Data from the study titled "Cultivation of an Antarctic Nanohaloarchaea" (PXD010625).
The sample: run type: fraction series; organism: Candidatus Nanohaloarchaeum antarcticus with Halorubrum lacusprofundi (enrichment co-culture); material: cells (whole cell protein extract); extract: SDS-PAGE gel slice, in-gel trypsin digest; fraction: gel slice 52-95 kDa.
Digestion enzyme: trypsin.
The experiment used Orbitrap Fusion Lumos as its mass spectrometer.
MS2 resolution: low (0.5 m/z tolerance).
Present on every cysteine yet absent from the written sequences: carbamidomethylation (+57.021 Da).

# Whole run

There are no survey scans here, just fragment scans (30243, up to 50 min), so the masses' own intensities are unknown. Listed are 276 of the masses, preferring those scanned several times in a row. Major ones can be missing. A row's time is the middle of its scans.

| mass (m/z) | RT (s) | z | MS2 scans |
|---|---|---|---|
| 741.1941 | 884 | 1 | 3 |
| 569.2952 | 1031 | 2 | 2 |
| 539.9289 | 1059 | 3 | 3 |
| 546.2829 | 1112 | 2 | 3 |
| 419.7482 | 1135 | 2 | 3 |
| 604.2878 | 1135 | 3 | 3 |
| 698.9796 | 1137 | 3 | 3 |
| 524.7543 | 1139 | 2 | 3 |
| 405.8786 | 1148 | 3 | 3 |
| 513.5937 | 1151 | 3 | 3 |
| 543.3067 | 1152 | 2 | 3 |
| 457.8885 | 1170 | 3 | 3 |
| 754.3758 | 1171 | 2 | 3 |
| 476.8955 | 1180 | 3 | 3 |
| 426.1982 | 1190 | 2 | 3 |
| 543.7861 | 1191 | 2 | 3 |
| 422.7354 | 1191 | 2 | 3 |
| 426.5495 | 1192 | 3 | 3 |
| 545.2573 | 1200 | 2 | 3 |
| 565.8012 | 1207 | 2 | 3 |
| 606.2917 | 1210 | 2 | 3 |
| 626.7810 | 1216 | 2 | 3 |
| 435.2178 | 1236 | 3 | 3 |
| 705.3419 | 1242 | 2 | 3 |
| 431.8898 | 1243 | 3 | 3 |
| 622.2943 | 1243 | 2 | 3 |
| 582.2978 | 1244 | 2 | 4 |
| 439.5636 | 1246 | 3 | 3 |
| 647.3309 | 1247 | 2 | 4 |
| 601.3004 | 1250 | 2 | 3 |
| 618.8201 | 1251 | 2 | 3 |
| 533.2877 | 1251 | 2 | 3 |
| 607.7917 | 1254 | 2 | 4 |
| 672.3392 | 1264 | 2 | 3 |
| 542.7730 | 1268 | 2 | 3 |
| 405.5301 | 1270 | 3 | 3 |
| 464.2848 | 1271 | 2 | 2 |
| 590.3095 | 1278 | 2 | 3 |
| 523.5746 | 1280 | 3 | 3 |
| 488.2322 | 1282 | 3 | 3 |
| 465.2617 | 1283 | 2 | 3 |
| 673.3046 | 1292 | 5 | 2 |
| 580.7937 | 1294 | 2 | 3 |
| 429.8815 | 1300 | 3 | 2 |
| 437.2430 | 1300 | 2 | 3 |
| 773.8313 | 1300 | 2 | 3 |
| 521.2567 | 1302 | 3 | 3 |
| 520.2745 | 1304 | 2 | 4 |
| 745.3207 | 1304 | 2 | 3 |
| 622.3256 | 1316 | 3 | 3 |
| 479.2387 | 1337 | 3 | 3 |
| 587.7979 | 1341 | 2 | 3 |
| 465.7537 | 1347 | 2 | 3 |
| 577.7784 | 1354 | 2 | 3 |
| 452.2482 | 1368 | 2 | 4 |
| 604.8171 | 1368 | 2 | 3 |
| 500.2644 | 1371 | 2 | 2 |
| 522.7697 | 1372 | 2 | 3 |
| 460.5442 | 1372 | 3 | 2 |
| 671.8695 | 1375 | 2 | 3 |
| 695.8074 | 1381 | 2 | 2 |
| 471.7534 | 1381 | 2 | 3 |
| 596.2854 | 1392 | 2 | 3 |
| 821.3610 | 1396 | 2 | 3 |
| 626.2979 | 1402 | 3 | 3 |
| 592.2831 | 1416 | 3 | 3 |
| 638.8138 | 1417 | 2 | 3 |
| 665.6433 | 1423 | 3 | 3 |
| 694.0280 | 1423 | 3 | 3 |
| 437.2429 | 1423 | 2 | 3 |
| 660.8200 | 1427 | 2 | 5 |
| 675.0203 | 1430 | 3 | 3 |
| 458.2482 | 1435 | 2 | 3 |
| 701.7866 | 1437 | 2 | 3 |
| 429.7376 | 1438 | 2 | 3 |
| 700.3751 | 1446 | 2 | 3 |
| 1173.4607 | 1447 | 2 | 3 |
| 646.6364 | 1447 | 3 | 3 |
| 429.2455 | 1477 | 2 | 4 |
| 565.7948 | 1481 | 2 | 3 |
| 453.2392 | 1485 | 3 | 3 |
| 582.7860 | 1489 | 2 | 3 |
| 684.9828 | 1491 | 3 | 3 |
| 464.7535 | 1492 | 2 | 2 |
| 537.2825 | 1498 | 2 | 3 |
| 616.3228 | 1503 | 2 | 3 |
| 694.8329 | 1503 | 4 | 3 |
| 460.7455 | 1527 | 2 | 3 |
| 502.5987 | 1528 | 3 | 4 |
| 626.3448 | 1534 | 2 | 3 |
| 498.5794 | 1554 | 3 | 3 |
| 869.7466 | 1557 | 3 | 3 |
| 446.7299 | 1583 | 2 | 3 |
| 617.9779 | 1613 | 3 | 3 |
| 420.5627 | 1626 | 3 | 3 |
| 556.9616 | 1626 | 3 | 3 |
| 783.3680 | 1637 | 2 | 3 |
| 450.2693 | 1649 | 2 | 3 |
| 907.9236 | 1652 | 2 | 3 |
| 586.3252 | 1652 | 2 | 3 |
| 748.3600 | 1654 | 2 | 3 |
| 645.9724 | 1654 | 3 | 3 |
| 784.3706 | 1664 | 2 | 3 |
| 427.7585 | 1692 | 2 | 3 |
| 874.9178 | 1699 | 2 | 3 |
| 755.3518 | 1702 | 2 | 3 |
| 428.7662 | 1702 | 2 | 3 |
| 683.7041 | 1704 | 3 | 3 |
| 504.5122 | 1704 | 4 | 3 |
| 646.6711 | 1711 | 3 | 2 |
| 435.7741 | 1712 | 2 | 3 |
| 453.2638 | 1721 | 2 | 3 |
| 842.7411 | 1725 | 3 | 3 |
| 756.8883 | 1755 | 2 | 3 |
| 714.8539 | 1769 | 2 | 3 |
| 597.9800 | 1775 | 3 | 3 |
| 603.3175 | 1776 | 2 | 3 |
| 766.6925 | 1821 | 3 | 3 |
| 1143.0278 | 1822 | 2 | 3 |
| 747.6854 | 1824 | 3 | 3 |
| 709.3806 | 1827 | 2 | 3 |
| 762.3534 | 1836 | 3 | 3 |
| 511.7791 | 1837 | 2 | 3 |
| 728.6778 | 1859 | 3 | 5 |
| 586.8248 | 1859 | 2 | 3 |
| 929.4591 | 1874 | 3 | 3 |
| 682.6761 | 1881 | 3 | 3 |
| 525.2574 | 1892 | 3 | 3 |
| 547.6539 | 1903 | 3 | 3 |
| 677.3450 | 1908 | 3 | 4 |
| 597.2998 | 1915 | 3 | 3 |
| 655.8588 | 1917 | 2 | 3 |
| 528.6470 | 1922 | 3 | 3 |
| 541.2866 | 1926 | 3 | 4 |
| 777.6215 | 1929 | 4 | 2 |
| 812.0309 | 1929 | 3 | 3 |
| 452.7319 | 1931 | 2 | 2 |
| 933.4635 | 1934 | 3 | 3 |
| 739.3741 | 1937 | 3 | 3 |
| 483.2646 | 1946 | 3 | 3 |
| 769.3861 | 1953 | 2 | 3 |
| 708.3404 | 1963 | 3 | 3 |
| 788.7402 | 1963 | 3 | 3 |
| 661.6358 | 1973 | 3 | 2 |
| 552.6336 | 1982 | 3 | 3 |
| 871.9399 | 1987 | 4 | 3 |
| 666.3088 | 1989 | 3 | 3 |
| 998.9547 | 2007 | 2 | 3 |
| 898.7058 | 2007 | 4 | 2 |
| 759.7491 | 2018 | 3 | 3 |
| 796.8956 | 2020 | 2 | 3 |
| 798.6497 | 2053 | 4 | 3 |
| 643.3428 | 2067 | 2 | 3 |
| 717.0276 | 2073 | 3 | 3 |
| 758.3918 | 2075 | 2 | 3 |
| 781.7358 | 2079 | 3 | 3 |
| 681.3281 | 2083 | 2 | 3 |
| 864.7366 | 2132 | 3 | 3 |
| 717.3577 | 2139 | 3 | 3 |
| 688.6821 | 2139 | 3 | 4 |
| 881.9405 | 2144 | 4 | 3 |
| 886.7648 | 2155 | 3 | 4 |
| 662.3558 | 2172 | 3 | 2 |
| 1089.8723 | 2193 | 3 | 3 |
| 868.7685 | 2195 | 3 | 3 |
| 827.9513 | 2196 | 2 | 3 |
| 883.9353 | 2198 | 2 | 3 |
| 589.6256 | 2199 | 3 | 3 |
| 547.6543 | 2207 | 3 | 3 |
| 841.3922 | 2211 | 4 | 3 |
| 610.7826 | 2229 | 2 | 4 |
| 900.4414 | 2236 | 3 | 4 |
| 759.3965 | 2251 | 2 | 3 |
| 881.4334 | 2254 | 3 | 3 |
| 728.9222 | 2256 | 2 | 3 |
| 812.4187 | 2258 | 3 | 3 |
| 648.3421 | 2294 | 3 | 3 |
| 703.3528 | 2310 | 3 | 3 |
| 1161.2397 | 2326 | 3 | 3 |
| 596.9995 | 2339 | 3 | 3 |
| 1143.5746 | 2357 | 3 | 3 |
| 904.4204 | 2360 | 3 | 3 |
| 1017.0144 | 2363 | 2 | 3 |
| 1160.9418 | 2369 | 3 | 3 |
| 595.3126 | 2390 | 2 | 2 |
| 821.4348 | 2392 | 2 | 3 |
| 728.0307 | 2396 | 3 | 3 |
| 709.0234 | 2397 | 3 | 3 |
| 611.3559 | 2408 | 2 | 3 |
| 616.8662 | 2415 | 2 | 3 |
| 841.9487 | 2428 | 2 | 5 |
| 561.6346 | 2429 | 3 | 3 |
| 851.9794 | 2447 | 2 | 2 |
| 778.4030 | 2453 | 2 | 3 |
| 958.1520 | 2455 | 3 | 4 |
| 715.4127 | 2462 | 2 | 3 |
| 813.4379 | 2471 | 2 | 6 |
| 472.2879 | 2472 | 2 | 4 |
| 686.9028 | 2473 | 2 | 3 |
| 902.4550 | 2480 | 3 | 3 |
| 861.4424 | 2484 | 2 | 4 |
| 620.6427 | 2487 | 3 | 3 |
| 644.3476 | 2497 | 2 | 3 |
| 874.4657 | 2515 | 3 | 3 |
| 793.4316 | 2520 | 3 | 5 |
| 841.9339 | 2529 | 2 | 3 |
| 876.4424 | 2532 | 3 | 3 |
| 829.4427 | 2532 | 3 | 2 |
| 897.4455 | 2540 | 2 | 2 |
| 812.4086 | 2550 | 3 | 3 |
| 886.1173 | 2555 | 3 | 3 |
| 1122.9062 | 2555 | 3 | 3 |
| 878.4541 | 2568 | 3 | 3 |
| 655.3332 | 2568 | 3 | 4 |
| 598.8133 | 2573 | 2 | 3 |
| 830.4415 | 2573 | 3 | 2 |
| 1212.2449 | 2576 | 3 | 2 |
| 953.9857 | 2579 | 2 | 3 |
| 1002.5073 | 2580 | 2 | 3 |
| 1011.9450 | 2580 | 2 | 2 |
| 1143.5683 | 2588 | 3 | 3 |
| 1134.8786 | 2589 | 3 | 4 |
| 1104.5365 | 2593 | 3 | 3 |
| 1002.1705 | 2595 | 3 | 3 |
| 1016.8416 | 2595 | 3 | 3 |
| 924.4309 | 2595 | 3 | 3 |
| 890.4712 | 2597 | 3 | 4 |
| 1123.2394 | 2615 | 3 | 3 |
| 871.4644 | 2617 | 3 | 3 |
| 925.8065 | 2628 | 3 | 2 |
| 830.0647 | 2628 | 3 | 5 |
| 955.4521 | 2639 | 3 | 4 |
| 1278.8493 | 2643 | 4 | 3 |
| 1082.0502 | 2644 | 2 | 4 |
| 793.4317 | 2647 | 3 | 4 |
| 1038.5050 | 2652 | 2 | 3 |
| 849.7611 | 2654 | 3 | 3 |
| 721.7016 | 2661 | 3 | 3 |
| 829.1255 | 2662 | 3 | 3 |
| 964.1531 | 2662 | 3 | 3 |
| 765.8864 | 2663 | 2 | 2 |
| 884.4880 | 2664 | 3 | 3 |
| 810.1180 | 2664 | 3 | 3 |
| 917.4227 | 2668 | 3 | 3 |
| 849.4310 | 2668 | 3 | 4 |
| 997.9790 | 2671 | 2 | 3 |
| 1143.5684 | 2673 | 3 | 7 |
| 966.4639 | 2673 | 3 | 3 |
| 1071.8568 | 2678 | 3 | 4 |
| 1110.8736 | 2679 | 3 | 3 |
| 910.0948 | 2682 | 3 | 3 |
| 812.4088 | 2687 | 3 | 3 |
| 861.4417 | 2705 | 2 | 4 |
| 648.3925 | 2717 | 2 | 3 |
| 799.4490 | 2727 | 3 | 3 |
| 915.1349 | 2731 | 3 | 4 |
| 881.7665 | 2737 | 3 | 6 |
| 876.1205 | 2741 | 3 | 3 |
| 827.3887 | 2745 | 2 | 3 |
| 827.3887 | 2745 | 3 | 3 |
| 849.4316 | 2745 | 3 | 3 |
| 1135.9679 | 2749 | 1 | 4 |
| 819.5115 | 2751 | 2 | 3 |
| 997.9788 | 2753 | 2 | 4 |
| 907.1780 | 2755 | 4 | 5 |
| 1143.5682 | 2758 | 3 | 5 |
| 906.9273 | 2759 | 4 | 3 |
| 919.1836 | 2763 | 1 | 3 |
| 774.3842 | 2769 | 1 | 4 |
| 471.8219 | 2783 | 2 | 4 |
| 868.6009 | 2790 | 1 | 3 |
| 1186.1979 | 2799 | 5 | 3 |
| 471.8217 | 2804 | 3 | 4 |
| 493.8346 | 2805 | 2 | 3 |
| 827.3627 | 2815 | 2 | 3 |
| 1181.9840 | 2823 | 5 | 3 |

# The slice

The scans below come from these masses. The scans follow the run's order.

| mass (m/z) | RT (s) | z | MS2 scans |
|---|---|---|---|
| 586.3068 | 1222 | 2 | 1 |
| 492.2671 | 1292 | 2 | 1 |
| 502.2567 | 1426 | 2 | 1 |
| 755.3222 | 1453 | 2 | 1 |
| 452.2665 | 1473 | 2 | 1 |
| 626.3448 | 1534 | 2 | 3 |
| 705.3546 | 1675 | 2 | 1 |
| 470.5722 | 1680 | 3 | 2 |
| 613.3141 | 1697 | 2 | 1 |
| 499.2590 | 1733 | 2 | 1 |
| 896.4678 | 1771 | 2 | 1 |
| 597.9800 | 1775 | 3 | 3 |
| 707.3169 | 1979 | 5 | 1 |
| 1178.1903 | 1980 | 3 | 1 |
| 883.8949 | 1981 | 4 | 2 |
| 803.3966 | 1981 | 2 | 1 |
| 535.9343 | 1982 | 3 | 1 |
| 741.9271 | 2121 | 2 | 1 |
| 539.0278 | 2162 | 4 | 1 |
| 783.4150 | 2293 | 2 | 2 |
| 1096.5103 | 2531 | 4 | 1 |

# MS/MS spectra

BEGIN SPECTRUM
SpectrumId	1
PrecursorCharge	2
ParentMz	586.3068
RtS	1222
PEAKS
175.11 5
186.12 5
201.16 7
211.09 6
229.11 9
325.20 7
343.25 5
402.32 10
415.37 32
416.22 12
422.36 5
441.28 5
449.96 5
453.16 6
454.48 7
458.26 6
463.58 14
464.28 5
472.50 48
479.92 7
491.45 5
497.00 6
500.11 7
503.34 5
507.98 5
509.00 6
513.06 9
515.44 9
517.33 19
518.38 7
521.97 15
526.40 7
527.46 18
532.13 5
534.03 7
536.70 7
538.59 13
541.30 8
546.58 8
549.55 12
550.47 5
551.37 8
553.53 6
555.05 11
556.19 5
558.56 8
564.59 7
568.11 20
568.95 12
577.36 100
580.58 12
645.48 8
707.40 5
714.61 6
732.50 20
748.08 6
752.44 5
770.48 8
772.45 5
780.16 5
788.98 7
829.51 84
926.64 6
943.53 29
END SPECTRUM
Peptide candidates:
* EVNPSKDVQR, very high
What each peak is: 175.11 is y1 +R; 402.32 is y3 +VQ; 517.33 is y4 +D; 645.48 is y5 +K; 732.50 is y6 +S; 829.51 is y7 +P; 415.37 is y7++; 943.53 is y8 +N; 472.50 is y8++; 521.97 is y9++ +V; 229.11 is b2 +EV; 343.25 is b3 +N; 770.48 is b7; 513.06 is y9-H2O++; 211.09 is b2-H2O; 325.20 is b3-H2O; 422.36 is b4-H2O; 752.44 is b7-H2O; 201.16 is a2; 577.36 is prec-H2O++; 518.38 is y4 isotope

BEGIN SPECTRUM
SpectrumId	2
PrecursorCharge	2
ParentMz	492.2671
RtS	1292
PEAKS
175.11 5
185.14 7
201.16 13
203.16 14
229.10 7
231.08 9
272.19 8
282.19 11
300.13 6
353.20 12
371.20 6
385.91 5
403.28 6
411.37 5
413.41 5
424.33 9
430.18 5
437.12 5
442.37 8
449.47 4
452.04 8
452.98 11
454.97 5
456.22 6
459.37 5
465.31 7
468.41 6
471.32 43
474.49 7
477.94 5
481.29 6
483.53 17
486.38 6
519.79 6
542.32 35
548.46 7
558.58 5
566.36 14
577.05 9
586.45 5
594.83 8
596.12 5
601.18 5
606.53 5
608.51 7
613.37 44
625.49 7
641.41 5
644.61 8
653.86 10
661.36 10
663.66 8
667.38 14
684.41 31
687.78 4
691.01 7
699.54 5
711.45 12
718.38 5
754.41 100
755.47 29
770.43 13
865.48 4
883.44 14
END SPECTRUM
Peptide candidates:
* EVAAAAPAGAR, very high
What each peak is: 175.11 is y1 +R; 471.32 is y5; 542.32 is y6 +A; 613.37 is y7 +A; 684.41 is y8 +A; 755.47 is y9 +A; 300.13 is b3 +EVA; 371.20 is b4 +A; 442.37 is b5 +A; 667.38 is y8-NH3; 282.19 is b3-H2O; 353.20 is b4-H2O; 424.33 is b5-H2O; 201.16 is a2; 272.19 is a3; 483.53 is prec-H2O++

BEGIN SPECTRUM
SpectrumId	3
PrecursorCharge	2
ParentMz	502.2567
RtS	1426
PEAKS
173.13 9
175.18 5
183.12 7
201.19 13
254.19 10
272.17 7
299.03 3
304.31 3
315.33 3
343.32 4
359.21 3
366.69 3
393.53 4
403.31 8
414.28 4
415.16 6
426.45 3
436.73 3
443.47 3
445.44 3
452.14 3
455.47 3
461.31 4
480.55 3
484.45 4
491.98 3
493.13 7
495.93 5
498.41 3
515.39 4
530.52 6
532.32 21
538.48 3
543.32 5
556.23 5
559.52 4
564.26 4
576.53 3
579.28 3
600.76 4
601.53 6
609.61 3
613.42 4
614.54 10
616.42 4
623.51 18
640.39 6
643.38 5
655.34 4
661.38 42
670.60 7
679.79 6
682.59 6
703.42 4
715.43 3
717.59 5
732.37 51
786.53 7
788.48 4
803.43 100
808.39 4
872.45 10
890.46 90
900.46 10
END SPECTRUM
Peptide candidates:
* LSAAEEVER, very high
What each peak is: 175.18 is y1 +R; 304.31 is y2 +E; 403.31 is y3 +V; 532.32 is y4 +E; 661.38 is y5 +E; 732.37 is y6 +A; 803.43 is y7 +A; 890.46 is y8 +S; 201.19 is b2 +LS; 272.17 is b3 +A; 343.32 is b4 +A; 643.38 is y5-H2O; 872.45 is y8-H2O; 183.12 is b2-H2O; 254.19 is b3-H2O; 173.13 is a2

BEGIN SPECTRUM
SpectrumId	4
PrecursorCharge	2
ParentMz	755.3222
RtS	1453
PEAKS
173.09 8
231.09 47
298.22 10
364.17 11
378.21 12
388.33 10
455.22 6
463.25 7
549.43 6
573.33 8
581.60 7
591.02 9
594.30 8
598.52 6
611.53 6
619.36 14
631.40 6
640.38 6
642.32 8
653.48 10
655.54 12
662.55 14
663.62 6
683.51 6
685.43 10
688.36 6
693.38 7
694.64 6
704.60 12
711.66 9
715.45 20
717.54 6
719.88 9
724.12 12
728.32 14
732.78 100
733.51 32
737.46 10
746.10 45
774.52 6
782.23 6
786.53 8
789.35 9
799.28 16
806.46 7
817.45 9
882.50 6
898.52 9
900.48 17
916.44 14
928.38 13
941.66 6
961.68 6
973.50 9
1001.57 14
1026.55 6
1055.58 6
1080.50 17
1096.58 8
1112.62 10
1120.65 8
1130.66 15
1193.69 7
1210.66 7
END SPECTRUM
Peptide candidates:
* TVNSASEGAVTDM[Oxidation]PD, high
What each peak is: 231.09 is y2 +PD; 378.21 is y3 +M[Oxidation]; 594.30 is y5 +TD; 693.38 is y6 +V; 817.45 is b9; 916.44 is b10 +V; 298.22 is b3-NH3; 455.22 is b5-H2O; 728.32 is b8-H2O; 799.28 is b9-H2O; 898.52 is b10-H2O; 173.09 is a2; 789.35 is a9

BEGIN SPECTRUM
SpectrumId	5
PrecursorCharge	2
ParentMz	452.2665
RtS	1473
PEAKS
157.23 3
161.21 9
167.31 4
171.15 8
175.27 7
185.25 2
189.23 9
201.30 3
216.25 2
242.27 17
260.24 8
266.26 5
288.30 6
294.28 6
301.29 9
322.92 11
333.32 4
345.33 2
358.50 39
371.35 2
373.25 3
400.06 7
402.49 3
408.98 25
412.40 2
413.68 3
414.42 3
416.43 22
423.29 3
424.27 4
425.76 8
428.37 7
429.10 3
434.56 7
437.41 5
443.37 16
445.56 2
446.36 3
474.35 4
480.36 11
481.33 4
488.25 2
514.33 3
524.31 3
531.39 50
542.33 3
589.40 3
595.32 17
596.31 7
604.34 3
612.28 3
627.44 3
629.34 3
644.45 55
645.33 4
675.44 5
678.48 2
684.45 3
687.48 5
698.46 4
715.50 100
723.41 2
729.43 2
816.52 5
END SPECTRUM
Peptide candidates:
* STALDKLR, very high
What each peak is: 175.27 is y1 +R; 288.30 is y2 +L; 416.43 is y3 +K; 531.39 is y4 +D; 644.45 is y5 +L; 322.92 is y5++; 715.50 is y6 +A; 358.50 is y6++; 816.52 is y7 +T; 408.98 is y7++; 189.23 is b2 +ST; 260.24 is b3 +A; 373.25 is b4 +L; 488.25 is b5 +D; 729.43 is b7 +KL; 157.23 is y1-H2O; 627.44 is y5-NH3; 171.15 is b2-H2O; 242.27 is b3-H2O; 161.21 is a2; 345.33 is a4; 443.37 is prec-H2O++; 645.33 is y5 isotope

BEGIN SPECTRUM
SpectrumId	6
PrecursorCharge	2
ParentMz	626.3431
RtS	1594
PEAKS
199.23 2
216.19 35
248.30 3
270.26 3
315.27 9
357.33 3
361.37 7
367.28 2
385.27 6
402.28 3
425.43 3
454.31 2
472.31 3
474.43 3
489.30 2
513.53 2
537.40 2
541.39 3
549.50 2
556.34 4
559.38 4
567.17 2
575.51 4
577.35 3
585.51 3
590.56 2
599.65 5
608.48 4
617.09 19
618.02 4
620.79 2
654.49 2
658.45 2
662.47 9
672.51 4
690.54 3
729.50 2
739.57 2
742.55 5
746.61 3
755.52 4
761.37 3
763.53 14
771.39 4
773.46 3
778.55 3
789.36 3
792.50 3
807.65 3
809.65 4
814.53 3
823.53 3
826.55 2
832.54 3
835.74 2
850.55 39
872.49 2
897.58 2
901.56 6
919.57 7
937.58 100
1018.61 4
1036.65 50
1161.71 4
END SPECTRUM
Peptide candidates:
* TNVSSTSTILTK, very high
What each peak is: 248.30 is y2 +TK; 361.37 is y3 +L; 474.43 is y4 +I; 575.51 is y5 +T; 662.47 is y6 +S; 763.53 is y7 +T; 850.55 is y8 +S; 937.58 is y9 +S; 1036.65 is y10 +V; 216.19 is b2 +TN; 315.27 is b3 +V; 402.28 is b4 +S; 489.30 is b5 +S; 778.55 is b8 +TST; 832.54 is y8-H2O; 919.57 is y9-H2O; 1018.61 is y10-H2O; 199.23 is b2-NH3; 385.27 is b4-NH3; 472.31 is b5-NH3; 761.37 is b8-NH3; 617.09 is prec-H2O++

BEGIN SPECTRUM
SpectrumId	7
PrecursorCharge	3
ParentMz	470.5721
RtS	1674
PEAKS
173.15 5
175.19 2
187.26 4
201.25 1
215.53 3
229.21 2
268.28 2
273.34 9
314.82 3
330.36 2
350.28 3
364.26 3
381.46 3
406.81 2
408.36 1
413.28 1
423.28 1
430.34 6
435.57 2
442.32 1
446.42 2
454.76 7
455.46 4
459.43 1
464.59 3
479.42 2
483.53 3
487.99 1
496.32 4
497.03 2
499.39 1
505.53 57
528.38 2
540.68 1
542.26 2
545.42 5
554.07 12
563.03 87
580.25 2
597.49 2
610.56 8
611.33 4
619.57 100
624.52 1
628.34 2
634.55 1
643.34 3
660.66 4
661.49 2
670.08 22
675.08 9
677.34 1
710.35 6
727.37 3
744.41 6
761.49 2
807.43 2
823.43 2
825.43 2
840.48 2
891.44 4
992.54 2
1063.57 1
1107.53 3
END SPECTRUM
Peptide candidates:
* ATLDTFTDDRVR, very high
What each peak is: 175.19 is y1 +R; 430.34 is y3 +RV; 545.42 is y4 +D; 273.34 is y4++; 761.49 is y6 +TD; 381.46 is y6++; 454.76 is y7++ +F; 505.53 is y8++ +T; 563.03 is y9++ +D; 619.57 is y10++ +L; 670.08 is y11++ +T; 173.15 is b2 +AT; 643.34 is y5-NH3; 744.41 is y6-NH3; 992.54 is y8-NH3; 496.32 is y8-H2O++; 1107.53 is y9-NH3; 554.07 is y9-H2O++; 610.56 is y10-H2O++; 268.28 is b3-H2O

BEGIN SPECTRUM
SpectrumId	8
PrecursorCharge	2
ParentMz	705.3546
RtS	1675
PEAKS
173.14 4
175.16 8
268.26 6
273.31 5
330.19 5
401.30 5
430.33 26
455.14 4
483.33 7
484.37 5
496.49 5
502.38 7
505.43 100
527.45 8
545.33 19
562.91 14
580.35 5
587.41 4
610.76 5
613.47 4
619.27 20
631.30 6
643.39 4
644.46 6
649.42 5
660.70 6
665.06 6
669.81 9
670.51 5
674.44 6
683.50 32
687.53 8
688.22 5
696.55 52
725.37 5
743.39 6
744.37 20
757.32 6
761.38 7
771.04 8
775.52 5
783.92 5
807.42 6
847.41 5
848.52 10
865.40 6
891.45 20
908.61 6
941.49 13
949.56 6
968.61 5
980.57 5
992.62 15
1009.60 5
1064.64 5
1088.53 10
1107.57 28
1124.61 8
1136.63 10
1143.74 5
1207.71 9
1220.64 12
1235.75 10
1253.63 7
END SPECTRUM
Same neutral mass as scan 7, at another charge and at about the same time. Shared peaks include that scan's y1, y3, y4, y6, y8++, y9++, y10++ and y11++.
Peptide candidates:
* ATLDTFTDDRVR, very high
What each peak is: 175.16 is y1 +R; 430.33 is y3 +RV; 545.33 is y4 +D; 761.38 is y6 +TD; 908.61 is y7 +F; 1009.60 is y8 +T; 505.43 is y8++; 1124.61 is y9 +D; 562.91 is y9++; 619.27 is y10++ +L; 669.81 is y11++ +T; 173.14 is b2 +AT; 401.30 is b4 +LD; 502.38 is b5 +T; 649.42 is b6 +F; 865.40 is b8 +TD; 980.57 is b9 +D; 1136.63 is b10 +R; 1235.75 is b11 +V; 527.45 is y4-H2O; 643.39 is y5-NH3; 743.39 is y6-H2O; 744.37 is y6-NH3; 891.45 is y7-NH3; 992.62 is y8-NH3; 1107.57 is y9-NH3; 1220.64 is y10-NH3; 268.26 is b3-H2O; 631.30 is b6-H2O; 847.41 is b8-H2O; 1207.71 is a11; 696.55 is prec-H2O++

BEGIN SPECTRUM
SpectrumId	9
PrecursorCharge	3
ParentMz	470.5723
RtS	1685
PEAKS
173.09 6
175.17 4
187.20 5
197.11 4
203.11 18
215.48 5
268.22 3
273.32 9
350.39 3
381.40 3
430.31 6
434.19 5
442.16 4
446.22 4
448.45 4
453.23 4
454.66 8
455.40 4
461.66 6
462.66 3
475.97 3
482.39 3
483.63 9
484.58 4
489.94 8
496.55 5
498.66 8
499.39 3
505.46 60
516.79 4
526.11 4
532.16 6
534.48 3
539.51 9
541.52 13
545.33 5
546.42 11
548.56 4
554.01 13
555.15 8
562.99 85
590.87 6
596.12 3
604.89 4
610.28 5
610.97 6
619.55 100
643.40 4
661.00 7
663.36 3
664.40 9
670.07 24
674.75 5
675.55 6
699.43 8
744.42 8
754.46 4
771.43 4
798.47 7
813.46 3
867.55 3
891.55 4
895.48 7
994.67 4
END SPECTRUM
Same neutral mass as scan 8, in a different charge state and at about the same time. Shared peaks include that scan's b2, y1, y3, y4, y8++, y9++, y10++ and y11++.
Peptide candidates:
* ATLDTFTDDRVR, very high
What each peak is: 175.17 is y1 +R; 430.31 is y3 +RV; 545.33 is y4 +D; 273.32 is y4++; 381.40 is y6++ +TD; 454.66 is y7++ +F; 505.46 is y8++ +T; 562.99 is y9++ +D; 619.55 is y10++ +L; 670.07 is y11++ +T; 173.09 is b2 +AT; 554.01 is y9-H2O++

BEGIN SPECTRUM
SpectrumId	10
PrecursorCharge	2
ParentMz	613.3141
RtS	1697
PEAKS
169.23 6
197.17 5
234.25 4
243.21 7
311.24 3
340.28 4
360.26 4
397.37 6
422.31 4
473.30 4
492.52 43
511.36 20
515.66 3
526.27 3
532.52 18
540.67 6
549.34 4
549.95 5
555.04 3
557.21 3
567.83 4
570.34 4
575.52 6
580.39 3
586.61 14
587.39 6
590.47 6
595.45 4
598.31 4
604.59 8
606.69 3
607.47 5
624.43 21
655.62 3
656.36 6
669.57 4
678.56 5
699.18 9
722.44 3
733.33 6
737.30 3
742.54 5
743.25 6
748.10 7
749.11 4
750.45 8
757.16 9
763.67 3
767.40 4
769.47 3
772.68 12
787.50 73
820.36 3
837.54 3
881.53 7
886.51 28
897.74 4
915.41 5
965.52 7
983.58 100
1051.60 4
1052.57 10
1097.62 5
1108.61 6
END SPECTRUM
Peptide candidates:
* GANPVYLNYSK, very high
What each peak is: 234.25 is y2 +SK; 397.37 is y3 +Y; 511.36 is y4 +N; 624.43 is y5 +L; 787.50 is y6 +Y; 886.51 is y7 +V; 983.58 is y8 +P; 492.52 is y8++; 1097.62 is y9 +N; 549.34 is y9++; 243.21 is b3 +GAN; 340.28 is b4 +P; 607.47 is y5-NH3; 769.47 is y6-H2O; 965.52 is y8-H2O; 422.31 is b5-NH3; 1051.60 is a10; 604.59 is prec-H2O++

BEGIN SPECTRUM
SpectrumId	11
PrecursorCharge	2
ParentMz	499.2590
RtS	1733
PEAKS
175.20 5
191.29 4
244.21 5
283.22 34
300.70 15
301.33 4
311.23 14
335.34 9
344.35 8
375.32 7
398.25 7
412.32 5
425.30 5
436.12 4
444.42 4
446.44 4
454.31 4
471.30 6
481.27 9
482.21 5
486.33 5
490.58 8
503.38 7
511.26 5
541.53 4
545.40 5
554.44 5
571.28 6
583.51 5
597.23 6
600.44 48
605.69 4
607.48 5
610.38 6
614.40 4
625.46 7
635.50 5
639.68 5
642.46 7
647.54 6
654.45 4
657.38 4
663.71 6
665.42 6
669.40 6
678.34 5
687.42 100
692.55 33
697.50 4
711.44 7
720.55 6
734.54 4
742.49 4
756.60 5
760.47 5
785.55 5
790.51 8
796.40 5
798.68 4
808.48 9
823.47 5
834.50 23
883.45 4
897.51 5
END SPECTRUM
Peptide candidates:
* YFSPQSLR, high
What each peak is: 175.20 is y1 +R; 375.32 is y3 +SL; 503.38 is y4 +Q; 600.44 is y5 +P; 300.70 is y5++; 687.42 is y6 +S; 834.50 is y7 +F; 311.23 is b2 +YF; 398.25 is b3 +S; 823.47 is b7; 486.33 is y4-NH3; 669.40 is y6-H2O; 335.34 is y6-H2O++; 283.22 is a2; 490.58 is prec-H2O++

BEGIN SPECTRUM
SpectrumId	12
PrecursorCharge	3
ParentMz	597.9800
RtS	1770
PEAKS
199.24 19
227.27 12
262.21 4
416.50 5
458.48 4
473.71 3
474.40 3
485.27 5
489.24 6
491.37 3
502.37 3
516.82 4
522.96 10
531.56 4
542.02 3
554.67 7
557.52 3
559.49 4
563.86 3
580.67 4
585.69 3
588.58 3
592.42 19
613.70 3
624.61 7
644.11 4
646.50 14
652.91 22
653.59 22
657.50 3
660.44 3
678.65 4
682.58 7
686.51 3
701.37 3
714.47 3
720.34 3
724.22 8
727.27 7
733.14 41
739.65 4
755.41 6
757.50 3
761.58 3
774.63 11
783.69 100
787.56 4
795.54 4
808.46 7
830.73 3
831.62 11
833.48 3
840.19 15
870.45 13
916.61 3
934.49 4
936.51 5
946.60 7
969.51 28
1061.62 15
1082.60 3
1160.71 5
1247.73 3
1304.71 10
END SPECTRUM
Peptide candidates:
* LLTCGSVDDGKSTLLGR, very high
What each peak is: 458.48 is y4; 559.49 is y5 +T; 646.50 is y6 +S; 774.63 is y7 +K; 831.62 is y8 +G; 416.50 is y8++; 946.60 is y9 +D; 1061.62 is y10 +D; 531.56 is y10++; 1160.71 is y11 +V; 1247.73 is y12 +S; 624.61 is y12++; 1304.71 is y13 +G; 652.91 is y13++; 733.14 is y14++ +C; 783.69 is y15++ +T; 840.19 is y16++ +L; 227.27 is b2 +LL; 757.50 is y7-NH3; 199.24 is a2; 522.96 is y15+++ or y10-NH3++; 592.42 is prec-H2O+++

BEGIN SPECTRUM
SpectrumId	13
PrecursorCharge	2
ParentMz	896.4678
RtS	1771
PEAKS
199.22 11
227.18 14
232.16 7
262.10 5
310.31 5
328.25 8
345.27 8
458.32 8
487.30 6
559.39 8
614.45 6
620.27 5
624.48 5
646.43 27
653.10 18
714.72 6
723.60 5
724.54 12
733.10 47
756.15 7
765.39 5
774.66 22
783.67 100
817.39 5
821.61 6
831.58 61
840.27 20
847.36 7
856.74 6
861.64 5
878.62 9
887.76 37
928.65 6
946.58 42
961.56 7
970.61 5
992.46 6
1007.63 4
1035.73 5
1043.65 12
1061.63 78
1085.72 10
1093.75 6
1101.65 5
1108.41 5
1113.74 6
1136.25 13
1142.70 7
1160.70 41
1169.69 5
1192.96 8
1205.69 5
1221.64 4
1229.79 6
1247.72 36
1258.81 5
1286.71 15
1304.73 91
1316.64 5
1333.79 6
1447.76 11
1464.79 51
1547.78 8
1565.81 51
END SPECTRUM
Same neutral mass as scan 12, in a different charge state and at about the same time. Shared peaks include that scan's y11, y12, y12++, y13, y13++, y14++, y15++ and y16++.
Peptide candidates:
* LLTCGSVDDGKSTLLGR, very high
What each peak is: 232.16 is y2 +GR; 345.27 is y3 +L; 458.32 is y4 +L; 559.39 is y5 +T; 646.43 is y6 +S; 831.58 is y8 +GK; 946.58 is y9 +D; 1061.63 is y10 +D; 1160.70 is y11 +V; 1247.72 is y12 +S; 624.48 is y12++; 1304.73 is y13 +G; 653.10 is y13++; 1464.79 is y14 +C; 733.10 is y14++; 1565.81 is y15 +T; 783.67 is y15++; 840.27 is y16++ +L; 227.18 is b2 +LL; 328.25 is b3 +T; 961.56 is b9; 1447.76 is b14; 928.65 is y9-H2O; 1043.65 is y10-H2O; 1142.70 is y11-H2O; 1229.79 is y12-H2O; 1286.71 is y13-H2O; 1547.78 is y15-H2O; 310.31 is b3-H2O; 614.45 is b6-H2O; 1316.64 is b13-H2O; 199.22 is a2; 1205.69 is a12; 774.66 is y7 or y15-H2O++; 887.76 is prec-H2O++

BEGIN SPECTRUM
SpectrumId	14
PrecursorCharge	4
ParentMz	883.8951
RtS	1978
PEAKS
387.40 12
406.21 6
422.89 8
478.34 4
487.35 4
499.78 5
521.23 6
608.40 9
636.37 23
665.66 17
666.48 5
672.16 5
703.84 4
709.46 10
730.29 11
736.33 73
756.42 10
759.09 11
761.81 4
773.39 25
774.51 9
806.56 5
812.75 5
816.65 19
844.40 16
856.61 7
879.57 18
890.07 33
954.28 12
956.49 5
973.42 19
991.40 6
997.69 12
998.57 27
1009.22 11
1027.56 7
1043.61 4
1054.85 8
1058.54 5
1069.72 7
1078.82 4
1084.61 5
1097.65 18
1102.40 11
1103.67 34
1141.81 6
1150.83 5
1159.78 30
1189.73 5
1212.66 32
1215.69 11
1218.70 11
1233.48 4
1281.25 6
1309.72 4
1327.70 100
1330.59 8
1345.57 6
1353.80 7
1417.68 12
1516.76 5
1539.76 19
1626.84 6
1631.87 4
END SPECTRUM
Peptide candidates:
* WLNRADELVDDPDSKFDVSDLEEAHDDACR, very high
What each peak is: 406.21 is y3 +ACR; 521.23 is y4 +D; 636.37 is y5 +D; 773.39 is y6 +H; 387.40 is y6++; 844.40 is y7 +A; 422.89 is y7++; 973.42 is y8 +E; 487.35 is y8++; 1102.40 is y9 +E; 1215.69 is y10 +L; 608.40 is y10++; 1330.59 is y11 +D; 1417.68 is y12 +S; 709.46 is y12++; 1516.76 is y13 +V; 759.09 is y13++; 1631.87 is y14 +D; 816.65 is y14++; 890.07 is y15++ +F; 954.28 is y16++ +K; 997.69 is y17++ +S; 1054.85 is y18++ +D; 1103.67 is y19++ +P; 736.33 is y19+++; 1218.70 is y21++ +DD; 812.75 is y21+++; 756.42 is b6; 998.57 is b8 +EL; 499.78 is b8++; 1097.65 is b9 +V; 1212.66 is b10 +D; 1327.70 is b11 +D; 1539.76 is b13 +PD; 1626.84 is b14 +S; 1009.22 is b17++ +KFD; 1058.54 is b18++ +V; 1159.78 is b20++ +SD; 956.49 is y8-NH3; 1309.72 is b11-H2O; 1069.72 is a9; 665.66 is y17+++ or y11++; 879.57 is prec-H2O++++; 774.51 is y6 isotope

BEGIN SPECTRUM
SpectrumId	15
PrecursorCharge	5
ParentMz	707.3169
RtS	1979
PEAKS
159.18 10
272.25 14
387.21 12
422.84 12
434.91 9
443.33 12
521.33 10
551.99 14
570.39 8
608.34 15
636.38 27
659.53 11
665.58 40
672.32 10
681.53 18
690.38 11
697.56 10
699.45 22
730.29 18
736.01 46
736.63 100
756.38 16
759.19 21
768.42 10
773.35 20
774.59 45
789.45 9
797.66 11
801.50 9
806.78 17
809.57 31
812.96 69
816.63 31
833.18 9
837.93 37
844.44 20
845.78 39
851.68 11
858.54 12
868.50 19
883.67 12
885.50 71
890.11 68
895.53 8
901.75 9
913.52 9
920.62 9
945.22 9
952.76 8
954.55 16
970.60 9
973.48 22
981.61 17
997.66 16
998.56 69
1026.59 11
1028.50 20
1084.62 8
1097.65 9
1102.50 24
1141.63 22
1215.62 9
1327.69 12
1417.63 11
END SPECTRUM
The same neutral mass as scan 14, at another charge and at about the same time. The peaks in common include scan 14's y10++, y12, y13++, y14++, y15++, y17++, y19+++ and y21+++.
Peptide candidates:
* WLNRADELVDDPDSKFDVSDLEEAHDDACR, very high
What each peak is: 521.33 is y4; 636.38 is y5 +D; 773.35 is y6 +H; 387.21 is y6++; 844.44 is y7 +A; 422.84 is y7++; 973.48 is y8 +E; 1102.50 is y9 +E; 551.99 is y9++; 1215.62 is y10 +L; 608.34 is y10++; 1417.63 is y12 +SD; 759.19 is y13++ +V; 816.63 is y14++ +D; 890.11 is y15++ +F; 997.66 is y17++ +SK; 665.58 is y17+++; 736.01 is y19+++ +PD; 774.59 is y20+++ +D; 812.96 is y21+++ +D; 845.78 is y22+++ +V; 883.67 is y23+++ +L; 570.39 is b4; 885.50 is b7 +ADE; 443.33 is b7++; 998.56 is b8 +L; 1097.65 is b9 +V; 1327.69 is b11 +DD; 868.50 is b7-NH3; 981.61 is b8-NH3; 272.25 is a2; 970.60 is a8; 756.38 is b6 or y6-NH3; 159.18 is immonium W

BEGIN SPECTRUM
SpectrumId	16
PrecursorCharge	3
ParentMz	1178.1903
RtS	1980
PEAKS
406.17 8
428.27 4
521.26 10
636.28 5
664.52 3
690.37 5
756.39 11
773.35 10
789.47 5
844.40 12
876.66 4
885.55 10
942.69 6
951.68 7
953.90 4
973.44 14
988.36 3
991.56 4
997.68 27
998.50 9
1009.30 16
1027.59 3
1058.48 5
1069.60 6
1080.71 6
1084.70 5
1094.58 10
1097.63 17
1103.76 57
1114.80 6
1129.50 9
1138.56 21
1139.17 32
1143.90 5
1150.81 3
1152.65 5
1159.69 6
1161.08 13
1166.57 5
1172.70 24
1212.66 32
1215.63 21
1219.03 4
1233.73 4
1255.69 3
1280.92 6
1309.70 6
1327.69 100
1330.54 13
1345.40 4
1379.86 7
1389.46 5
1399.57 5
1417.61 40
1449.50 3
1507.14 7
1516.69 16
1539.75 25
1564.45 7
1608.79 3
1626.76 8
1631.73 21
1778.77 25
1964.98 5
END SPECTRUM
Same neutral mass as scan 15, at another charge and at about the same time. Shared peaks include that scan's y4, y5, y6, y7, y8, y10, y12 and y17++.
Peptide candidates:
* WLNRADELVDDPDSKFDVSDLEEAHDDACR, very high
What each peak is: 406.17 is y3 +ACR; 521.26 is y4 +D; 636.28 is y5 +D; 773.35 is y6 +H; 844.40 is y7 +A; 973.44 is y8 +E; 1215.63 is y10 +LE; 1330.54 is y11 +D; 1417.61 is y12 +S; 1516.69 is y13 +V; 1631.73 is y14 +D; 1778.77 is y15 +F; 953.90 is y16++ +K; 997.68 is y17++ +S; 1103.76 is y19++ +PD; 1161.08 is y20++ +D; 756.39 is b6; 885.55 is b7 +E; 1097.63 is b9 +LV; 1212.66 is b10 +D; 1327.69 is b11 +D; 664.52 is b11++; 1539.75 is b13 +PD; 1626.76 is b14 +S; 951.68 is b16++ +KF; 1009.30 is b17++ +D; 1058.48 is b18++ +V; 1159.69 is b20++ +SD; 1280.92 is b22++ +LE; 1345.40 is b23++ +E; 1449.50 is b25++ +AH; 1564.45 is b27++ +DD; 1399.57 is y12-H2O; 1094.58 is y19-H2O++; 1309.70 is b11-H2O; 942.69 is b16-H2O++; 1069.60 is a9

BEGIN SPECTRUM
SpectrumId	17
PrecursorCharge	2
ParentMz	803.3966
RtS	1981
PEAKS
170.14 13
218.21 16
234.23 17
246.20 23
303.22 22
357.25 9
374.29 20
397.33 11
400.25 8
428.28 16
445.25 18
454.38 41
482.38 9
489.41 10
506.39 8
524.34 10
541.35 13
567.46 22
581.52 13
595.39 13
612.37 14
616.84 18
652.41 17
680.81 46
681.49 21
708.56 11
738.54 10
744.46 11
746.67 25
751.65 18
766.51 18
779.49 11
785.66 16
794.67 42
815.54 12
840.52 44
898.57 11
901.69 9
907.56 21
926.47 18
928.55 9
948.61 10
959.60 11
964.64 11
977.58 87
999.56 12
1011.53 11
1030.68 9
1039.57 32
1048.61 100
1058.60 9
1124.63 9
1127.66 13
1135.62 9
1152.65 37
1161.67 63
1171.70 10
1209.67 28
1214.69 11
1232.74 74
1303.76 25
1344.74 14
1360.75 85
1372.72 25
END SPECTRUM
Peptide candidates:
* NMGAALAHCLIGYSK, very high
What each peak is: 234.23 is y2 +SK; 397.33 is y3 +Y; 454.38 is y4 +G; 567.46 is y5 +I; 840.52 is y7 +CL; 977.58 is y8 +H; 489.41 is y8++; 1048.61 is y9 +A; 1161.67 is y10 +L; 581.52 is y10++; 1232.74 is y11 +A; 616.84 is y11++; 1303.76 is y12 +A; 652.41 is y12++; 1360.75 is y13 +G; 680.81 is y13++; 746.67 is y14++ +M; 246.20 is b2 +NM; 303.22 is b3 +G; 374.29 is b4 +A; 445.25 is b5 +A; 766.51 is b8 +LAH; 926.47 is b9 +C; 1039.57 is b10 +L; 1152.65 is b11 +I; 1209.67 is b12 +G; 1372.72 is b13 +Y; 959.60 is y8-H2O; 1214.69 is y11-H2O; 357.25 is b4-NH3; 428.28 is b5-NH3; 541.35 is b6-NH3; 612.37 is b7-NH3; 1135.62 is b11-NH3; 218.21 is a2; 1011.53 is a10; 1124.63 is a11; 1344.74 is a13; 794.67 is prec-H2O++

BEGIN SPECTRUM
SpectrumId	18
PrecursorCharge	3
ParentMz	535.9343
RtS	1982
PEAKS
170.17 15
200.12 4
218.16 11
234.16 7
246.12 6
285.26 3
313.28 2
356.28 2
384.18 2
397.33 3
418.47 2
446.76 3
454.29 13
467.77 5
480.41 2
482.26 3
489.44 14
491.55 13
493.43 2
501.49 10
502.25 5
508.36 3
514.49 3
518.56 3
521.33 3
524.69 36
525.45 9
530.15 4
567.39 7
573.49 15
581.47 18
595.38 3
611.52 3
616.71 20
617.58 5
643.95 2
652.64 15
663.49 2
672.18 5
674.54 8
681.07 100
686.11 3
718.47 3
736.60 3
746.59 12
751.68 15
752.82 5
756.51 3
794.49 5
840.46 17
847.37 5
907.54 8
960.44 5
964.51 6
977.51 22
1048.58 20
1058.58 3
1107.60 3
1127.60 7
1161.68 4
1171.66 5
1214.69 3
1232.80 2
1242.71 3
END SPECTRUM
Same neutral mass as scan 17, at another charge and at about the same time. The peaks in common include that scan's y9, y10, y10++, y11, y11++, y12++, y13++ and y14++.
Peptide candidates:
* NMGAALAHCLIGYSK, very high
What each peak is: 234.16 is y2 +SK; 397.33 is y3 +Y; 454.29 is y4 +G; 567.39 is y5 +I; 840.46 is y7 +CL; 977.51 is y8 +H; 489.44 is y8++; 1048.58 is y9 +A; 524.69 is y9++; 1161.68 is y10 +L; 581.47 is y10++; 1232.80 is y11 +A; 616.71 is y11++; 652.64 is y12++ +A; 681.07 is y13++ +G; 746.59 is y14++ +M; 246.12 is b2 +NM; 663.49 is y6-NH3; 960.44 is y8-NH3; 1214.69 is y11-H2O; 218.16 is a2

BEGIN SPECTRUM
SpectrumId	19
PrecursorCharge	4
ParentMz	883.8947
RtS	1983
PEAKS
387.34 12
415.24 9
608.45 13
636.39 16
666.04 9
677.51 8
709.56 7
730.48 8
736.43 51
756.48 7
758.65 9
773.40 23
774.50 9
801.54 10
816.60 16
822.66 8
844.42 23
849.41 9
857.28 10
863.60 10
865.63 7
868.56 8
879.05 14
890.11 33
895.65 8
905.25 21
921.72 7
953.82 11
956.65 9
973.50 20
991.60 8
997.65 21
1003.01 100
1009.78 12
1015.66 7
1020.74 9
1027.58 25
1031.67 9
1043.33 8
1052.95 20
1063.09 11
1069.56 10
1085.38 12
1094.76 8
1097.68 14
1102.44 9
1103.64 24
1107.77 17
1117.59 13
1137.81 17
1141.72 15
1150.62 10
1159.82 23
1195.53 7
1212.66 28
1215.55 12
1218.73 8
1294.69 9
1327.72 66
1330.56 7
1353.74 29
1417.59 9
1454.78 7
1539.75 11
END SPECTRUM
Same neutral mass as scan 16, at another charge and at about the same time. Recurring here: scan 16's y6, y7, y8, y10, y11, y12, y17++ and y19++.
Peptide candidates:
* WLNRADELVDDPDSKFDVSDLEEAHDDACR, very high
What each peak is: 636.39 is y5; 773.40 is y6 +H; 387.34 is y6++; 844.42 is y7 +A; 973.50 is y8 +E; 1102.44 is y9 +E; 1215.55 is y10 +L; 608.45 is y10++; 1330.56 is y11 +D; 1417.59 is y12 +S; 709.56 is y12++; 816.60 is y14++ +DV; 890.11 is y15++ +F; 997.65 is y17++ +SK; 1103.64 is y19++ +PD; 736.43 is y19+++; 1218.73 is y21++ +DD; 756.48 is b6; 1097.68 is b9 +ELV; 1212.66 is b10 +D; 1327.72 is b11 +D; 1539.75 is b13 +PD; 1159.82 is b20++; 1043.33 is b27+++; 1094.76 is y19-H2O++; 868.56 is b7-NH3; 1195.53 is b10-NH3; 1150.62 is b20-H2O++; 774.50 is y6 isotope

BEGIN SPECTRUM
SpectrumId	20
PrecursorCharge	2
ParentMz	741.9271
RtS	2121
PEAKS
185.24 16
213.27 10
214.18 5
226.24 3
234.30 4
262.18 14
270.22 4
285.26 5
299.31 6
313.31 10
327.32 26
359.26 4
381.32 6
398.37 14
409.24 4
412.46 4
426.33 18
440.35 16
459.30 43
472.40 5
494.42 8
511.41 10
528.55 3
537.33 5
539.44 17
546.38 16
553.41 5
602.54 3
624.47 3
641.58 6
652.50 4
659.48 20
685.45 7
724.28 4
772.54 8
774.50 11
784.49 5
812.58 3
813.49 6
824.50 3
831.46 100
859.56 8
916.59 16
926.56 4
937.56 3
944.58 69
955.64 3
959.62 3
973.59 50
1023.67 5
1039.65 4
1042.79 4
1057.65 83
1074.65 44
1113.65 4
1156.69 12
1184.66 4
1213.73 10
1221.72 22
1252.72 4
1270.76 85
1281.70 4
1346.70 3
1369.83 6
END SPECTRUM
Peptide candidates:
* IVGGVLIGDLSPQSK, very high
What each peak is: 234.30 is y2 +SK; 459.30 is y4 +PQ; 546.38 is y5 +S; 659.48 is y6 +L; 774.50 is y7 +D; 831.46 is y8 +G; 944.58 is y9 +I; 1057.65 is y10 +L; 1156.69 is y11 +V; 1213.73 is y12 +G; 1270.76 is y13 +G; 1369.83 is y14 +V; 685.45 is y14++; 213.27 is b2 +IV; 270.22 is b3 +G; 327.32 is b4 +G; 426.33 is b5 +V; 539.44 is b6 +L; 652.50 is b7 +I; 824.50 is b9 +GD; 937.56 is b10 +L; 813.49 is y8-H2O; 926.56 is y9-H2O; 1039.65 is y10-H2O; 1252.72 is y13-H2O; 185.24 is a2; 299.31 is a4; 398.37 is a5; 511.41 is a6; 624.47 is a7; 1221.72 is a13

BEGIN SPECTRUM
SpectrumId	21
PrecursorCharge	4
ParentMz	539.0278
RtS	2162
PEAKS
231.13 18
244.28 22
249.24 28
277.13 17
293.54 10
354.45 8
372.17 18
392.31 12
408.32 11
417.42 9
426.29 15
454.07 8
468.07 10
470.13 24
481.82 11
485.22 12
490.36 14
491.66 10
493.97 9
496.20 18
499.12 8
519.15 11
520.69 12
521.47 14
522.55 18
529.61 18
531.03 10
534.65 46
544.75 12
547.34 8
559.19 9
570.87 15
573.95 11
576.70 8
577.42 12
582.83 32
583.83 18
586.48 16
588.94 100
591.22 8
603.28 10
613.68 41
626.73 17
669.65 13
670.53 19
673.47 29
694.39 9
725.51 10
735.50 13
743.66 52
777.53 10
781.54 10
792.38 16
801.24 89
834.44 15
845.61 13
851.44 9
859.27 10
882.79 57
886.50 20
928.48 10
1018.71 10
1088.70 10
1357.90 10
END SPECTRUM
Peptide candidates:
* EFLYDFLHASQESTIKPK, very high
What each peak is: 244.28 is y2 +PK; 586.48 is y5 +TIK; 673.47 is y6 +S; 1088.70 is y10; 544.75 is y10++; 613.68 is y11++ +H; 743.66 is y13++ +FL; 801.24 is y14++ +D; 882.79 is y15++ +Y; 588.94 is y15+++; 277.13 is b2 +EF; 928.48 is b7; 603.28 is b10-H2O++; 249.24 is a2; 372.17 is y3 or b3-H2O

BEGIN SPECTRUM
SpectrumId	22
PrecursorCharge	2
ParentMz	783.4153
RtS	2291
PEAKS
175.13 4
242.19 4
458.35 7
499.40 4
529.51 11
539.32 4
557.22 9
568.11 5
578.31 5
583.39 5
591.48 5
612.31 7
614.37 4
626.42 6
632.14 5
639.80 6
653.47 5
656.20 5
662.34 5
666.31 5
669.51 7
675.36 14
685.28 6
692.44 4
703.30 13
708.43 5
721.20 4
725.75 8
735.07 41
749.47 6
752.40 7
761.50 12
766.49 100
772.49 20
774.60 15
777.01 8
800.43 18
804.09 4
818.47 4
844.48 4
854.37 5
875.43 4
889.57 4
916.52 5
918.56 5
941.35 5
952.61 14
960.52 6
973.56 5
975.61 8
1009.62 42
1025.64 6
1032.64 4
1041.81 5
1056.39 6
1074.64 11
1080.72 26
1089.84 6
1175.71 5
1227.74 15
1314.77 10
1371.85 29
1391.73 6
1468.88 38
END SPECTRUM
Peptide candidates:
* PPGSFAGWPGPNLLR, very high
What each peak is: 175.13 is y1 +R; 612.31 is y5; 669.51 is y6 +G; 766.49 is y7 +P; 952.61 is y8 +W; 1009.62 is y9 +G; 1080.72 is y10 +A; 1227.74 is y11 +F; 1314.77 is y12 +S; 1371.85 is y13 +G; 1468.88 is y14 +P; 735.07 is y14++; 557.22 is b6; 614.37 is b7 +G; 800.43 is b8 +W; 1391.73 is b14; 749.47 is y7-NH3; 539.32 is b6-H2O; 458.35 is a5; 772.49 is a8; 774.60 is prec-H2O++

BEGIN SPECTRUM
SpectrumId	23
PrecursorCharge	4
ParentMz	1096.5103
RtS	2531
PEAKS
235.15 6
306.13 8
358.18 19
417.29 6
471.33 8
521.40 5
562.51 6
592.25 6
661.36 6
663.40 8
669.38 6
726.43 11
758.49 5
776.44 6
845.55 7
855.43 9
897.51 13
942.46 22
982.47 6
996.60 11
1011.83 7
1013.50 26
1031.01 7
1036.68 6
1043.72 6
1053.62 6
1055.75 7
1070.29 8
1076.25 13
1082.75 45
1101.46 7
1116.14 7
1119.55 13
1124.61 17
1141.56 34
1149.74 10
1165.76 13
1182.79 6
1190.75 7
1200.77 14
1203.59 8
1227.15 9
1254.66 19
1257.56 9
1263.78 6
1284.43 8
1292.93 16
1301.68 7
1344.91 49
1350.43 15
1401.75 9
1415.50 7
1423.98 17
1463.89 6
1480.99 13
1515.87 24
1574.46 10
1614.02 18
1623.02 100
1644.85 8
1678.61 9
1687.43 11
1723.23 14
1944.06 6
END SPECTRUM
Peptide candidates:
* LDEIYAAYAEPDADFDALAKEQGELENFIQASEGHDIER, very high
What each peak is: 417.29 is y3 +IER; 669.38 is y5 +HD; 726.43 is y6 +G; 855.43 is y7 +E; 942.46 is y8 +S; 1013.50 is y9 +A; 1141.56 is y10 +Q; 1254.66 is y11 +I; 1401.75 is y12 +F; 1515.87 is y13 +N; 1644.85 is y14 +E; 1944.06 is y17 +GEL; 1036.68 is y18++ +Q; 1200.77 is y21++ +AKE; 1257.56 is y22++ +L; 1292.93 is y23++ +A; 1350.43 is y24++ +D; 1480.99 is y26++ +DF; 1011.83 is y27+++ +A; 1574.46 is y28++ +D; 1623.02 is y29++ +P; 1687.43 is y30++ +E; 1723.23 is y31++ +A; 1203.59 is y32+++ +Y; 1227.15 is y33+++ +A; 358.18 is b3 +LDE; 471.33 is b4 +I; 776.44 is b7 +YAA; 1614.02 is y29-H2O++; 1119.55 is y30-H2O+++ or y30-NH3+++; 1423.98 is y25++ or y38+++

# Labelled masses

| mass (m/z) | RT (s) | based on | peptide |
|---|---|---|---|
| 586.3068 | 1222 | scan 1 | EVNPSKDVQR |
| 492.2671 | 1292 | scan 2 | EVAAAAPAGAR |
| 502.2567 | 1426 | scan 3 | LSAAEEVER |
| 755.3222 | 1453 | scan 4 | TVNSASEGAVTDM[Oxidation]PD |
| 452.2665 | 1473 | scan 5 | STALDKLR |
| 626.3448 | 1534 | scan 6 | TNVSSTSTILTK |
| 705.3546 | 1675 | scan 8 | ATLDTFTDDRVR |
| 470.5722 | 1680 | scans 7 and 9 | ATLDTFTDDRVR |
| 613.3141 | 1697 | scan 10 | GANPVYLNYSK |
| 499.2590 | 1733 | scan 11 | YFSPQSLR |
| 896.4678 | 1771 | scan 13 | LLTCGSVDDGKSTLLGR |
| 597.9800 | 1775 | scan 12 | LLTCGSVDDGKSTLLGR |
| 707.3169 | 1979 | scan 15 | WLNRADELVDDPDSKFDVSDLEEAHDDACR |
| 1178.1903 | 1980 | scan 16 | WLNRADELVDDPDSKFDVSDLEEAHDDACR |
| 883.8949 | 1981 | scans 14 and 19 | WLNRADELVDDPDSKFDVSDLEEAHDDACR |
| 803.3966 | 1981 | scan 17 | NMGAALAHCLIGYSK |
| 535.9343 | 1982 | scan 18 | NMGAALAHCLIGYSK |
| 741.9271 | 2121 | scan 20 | IVGGVLIGDLSPQSK |
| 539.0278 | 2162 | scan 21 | EFLYDFLHASQESTIKPK |
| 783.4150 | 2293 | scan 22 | PPGSFAGWPGPNLLR |
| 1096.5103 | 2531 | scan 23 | LDEIYAAYAEPDADFDALAKEQGELENFIQASEGHDIER |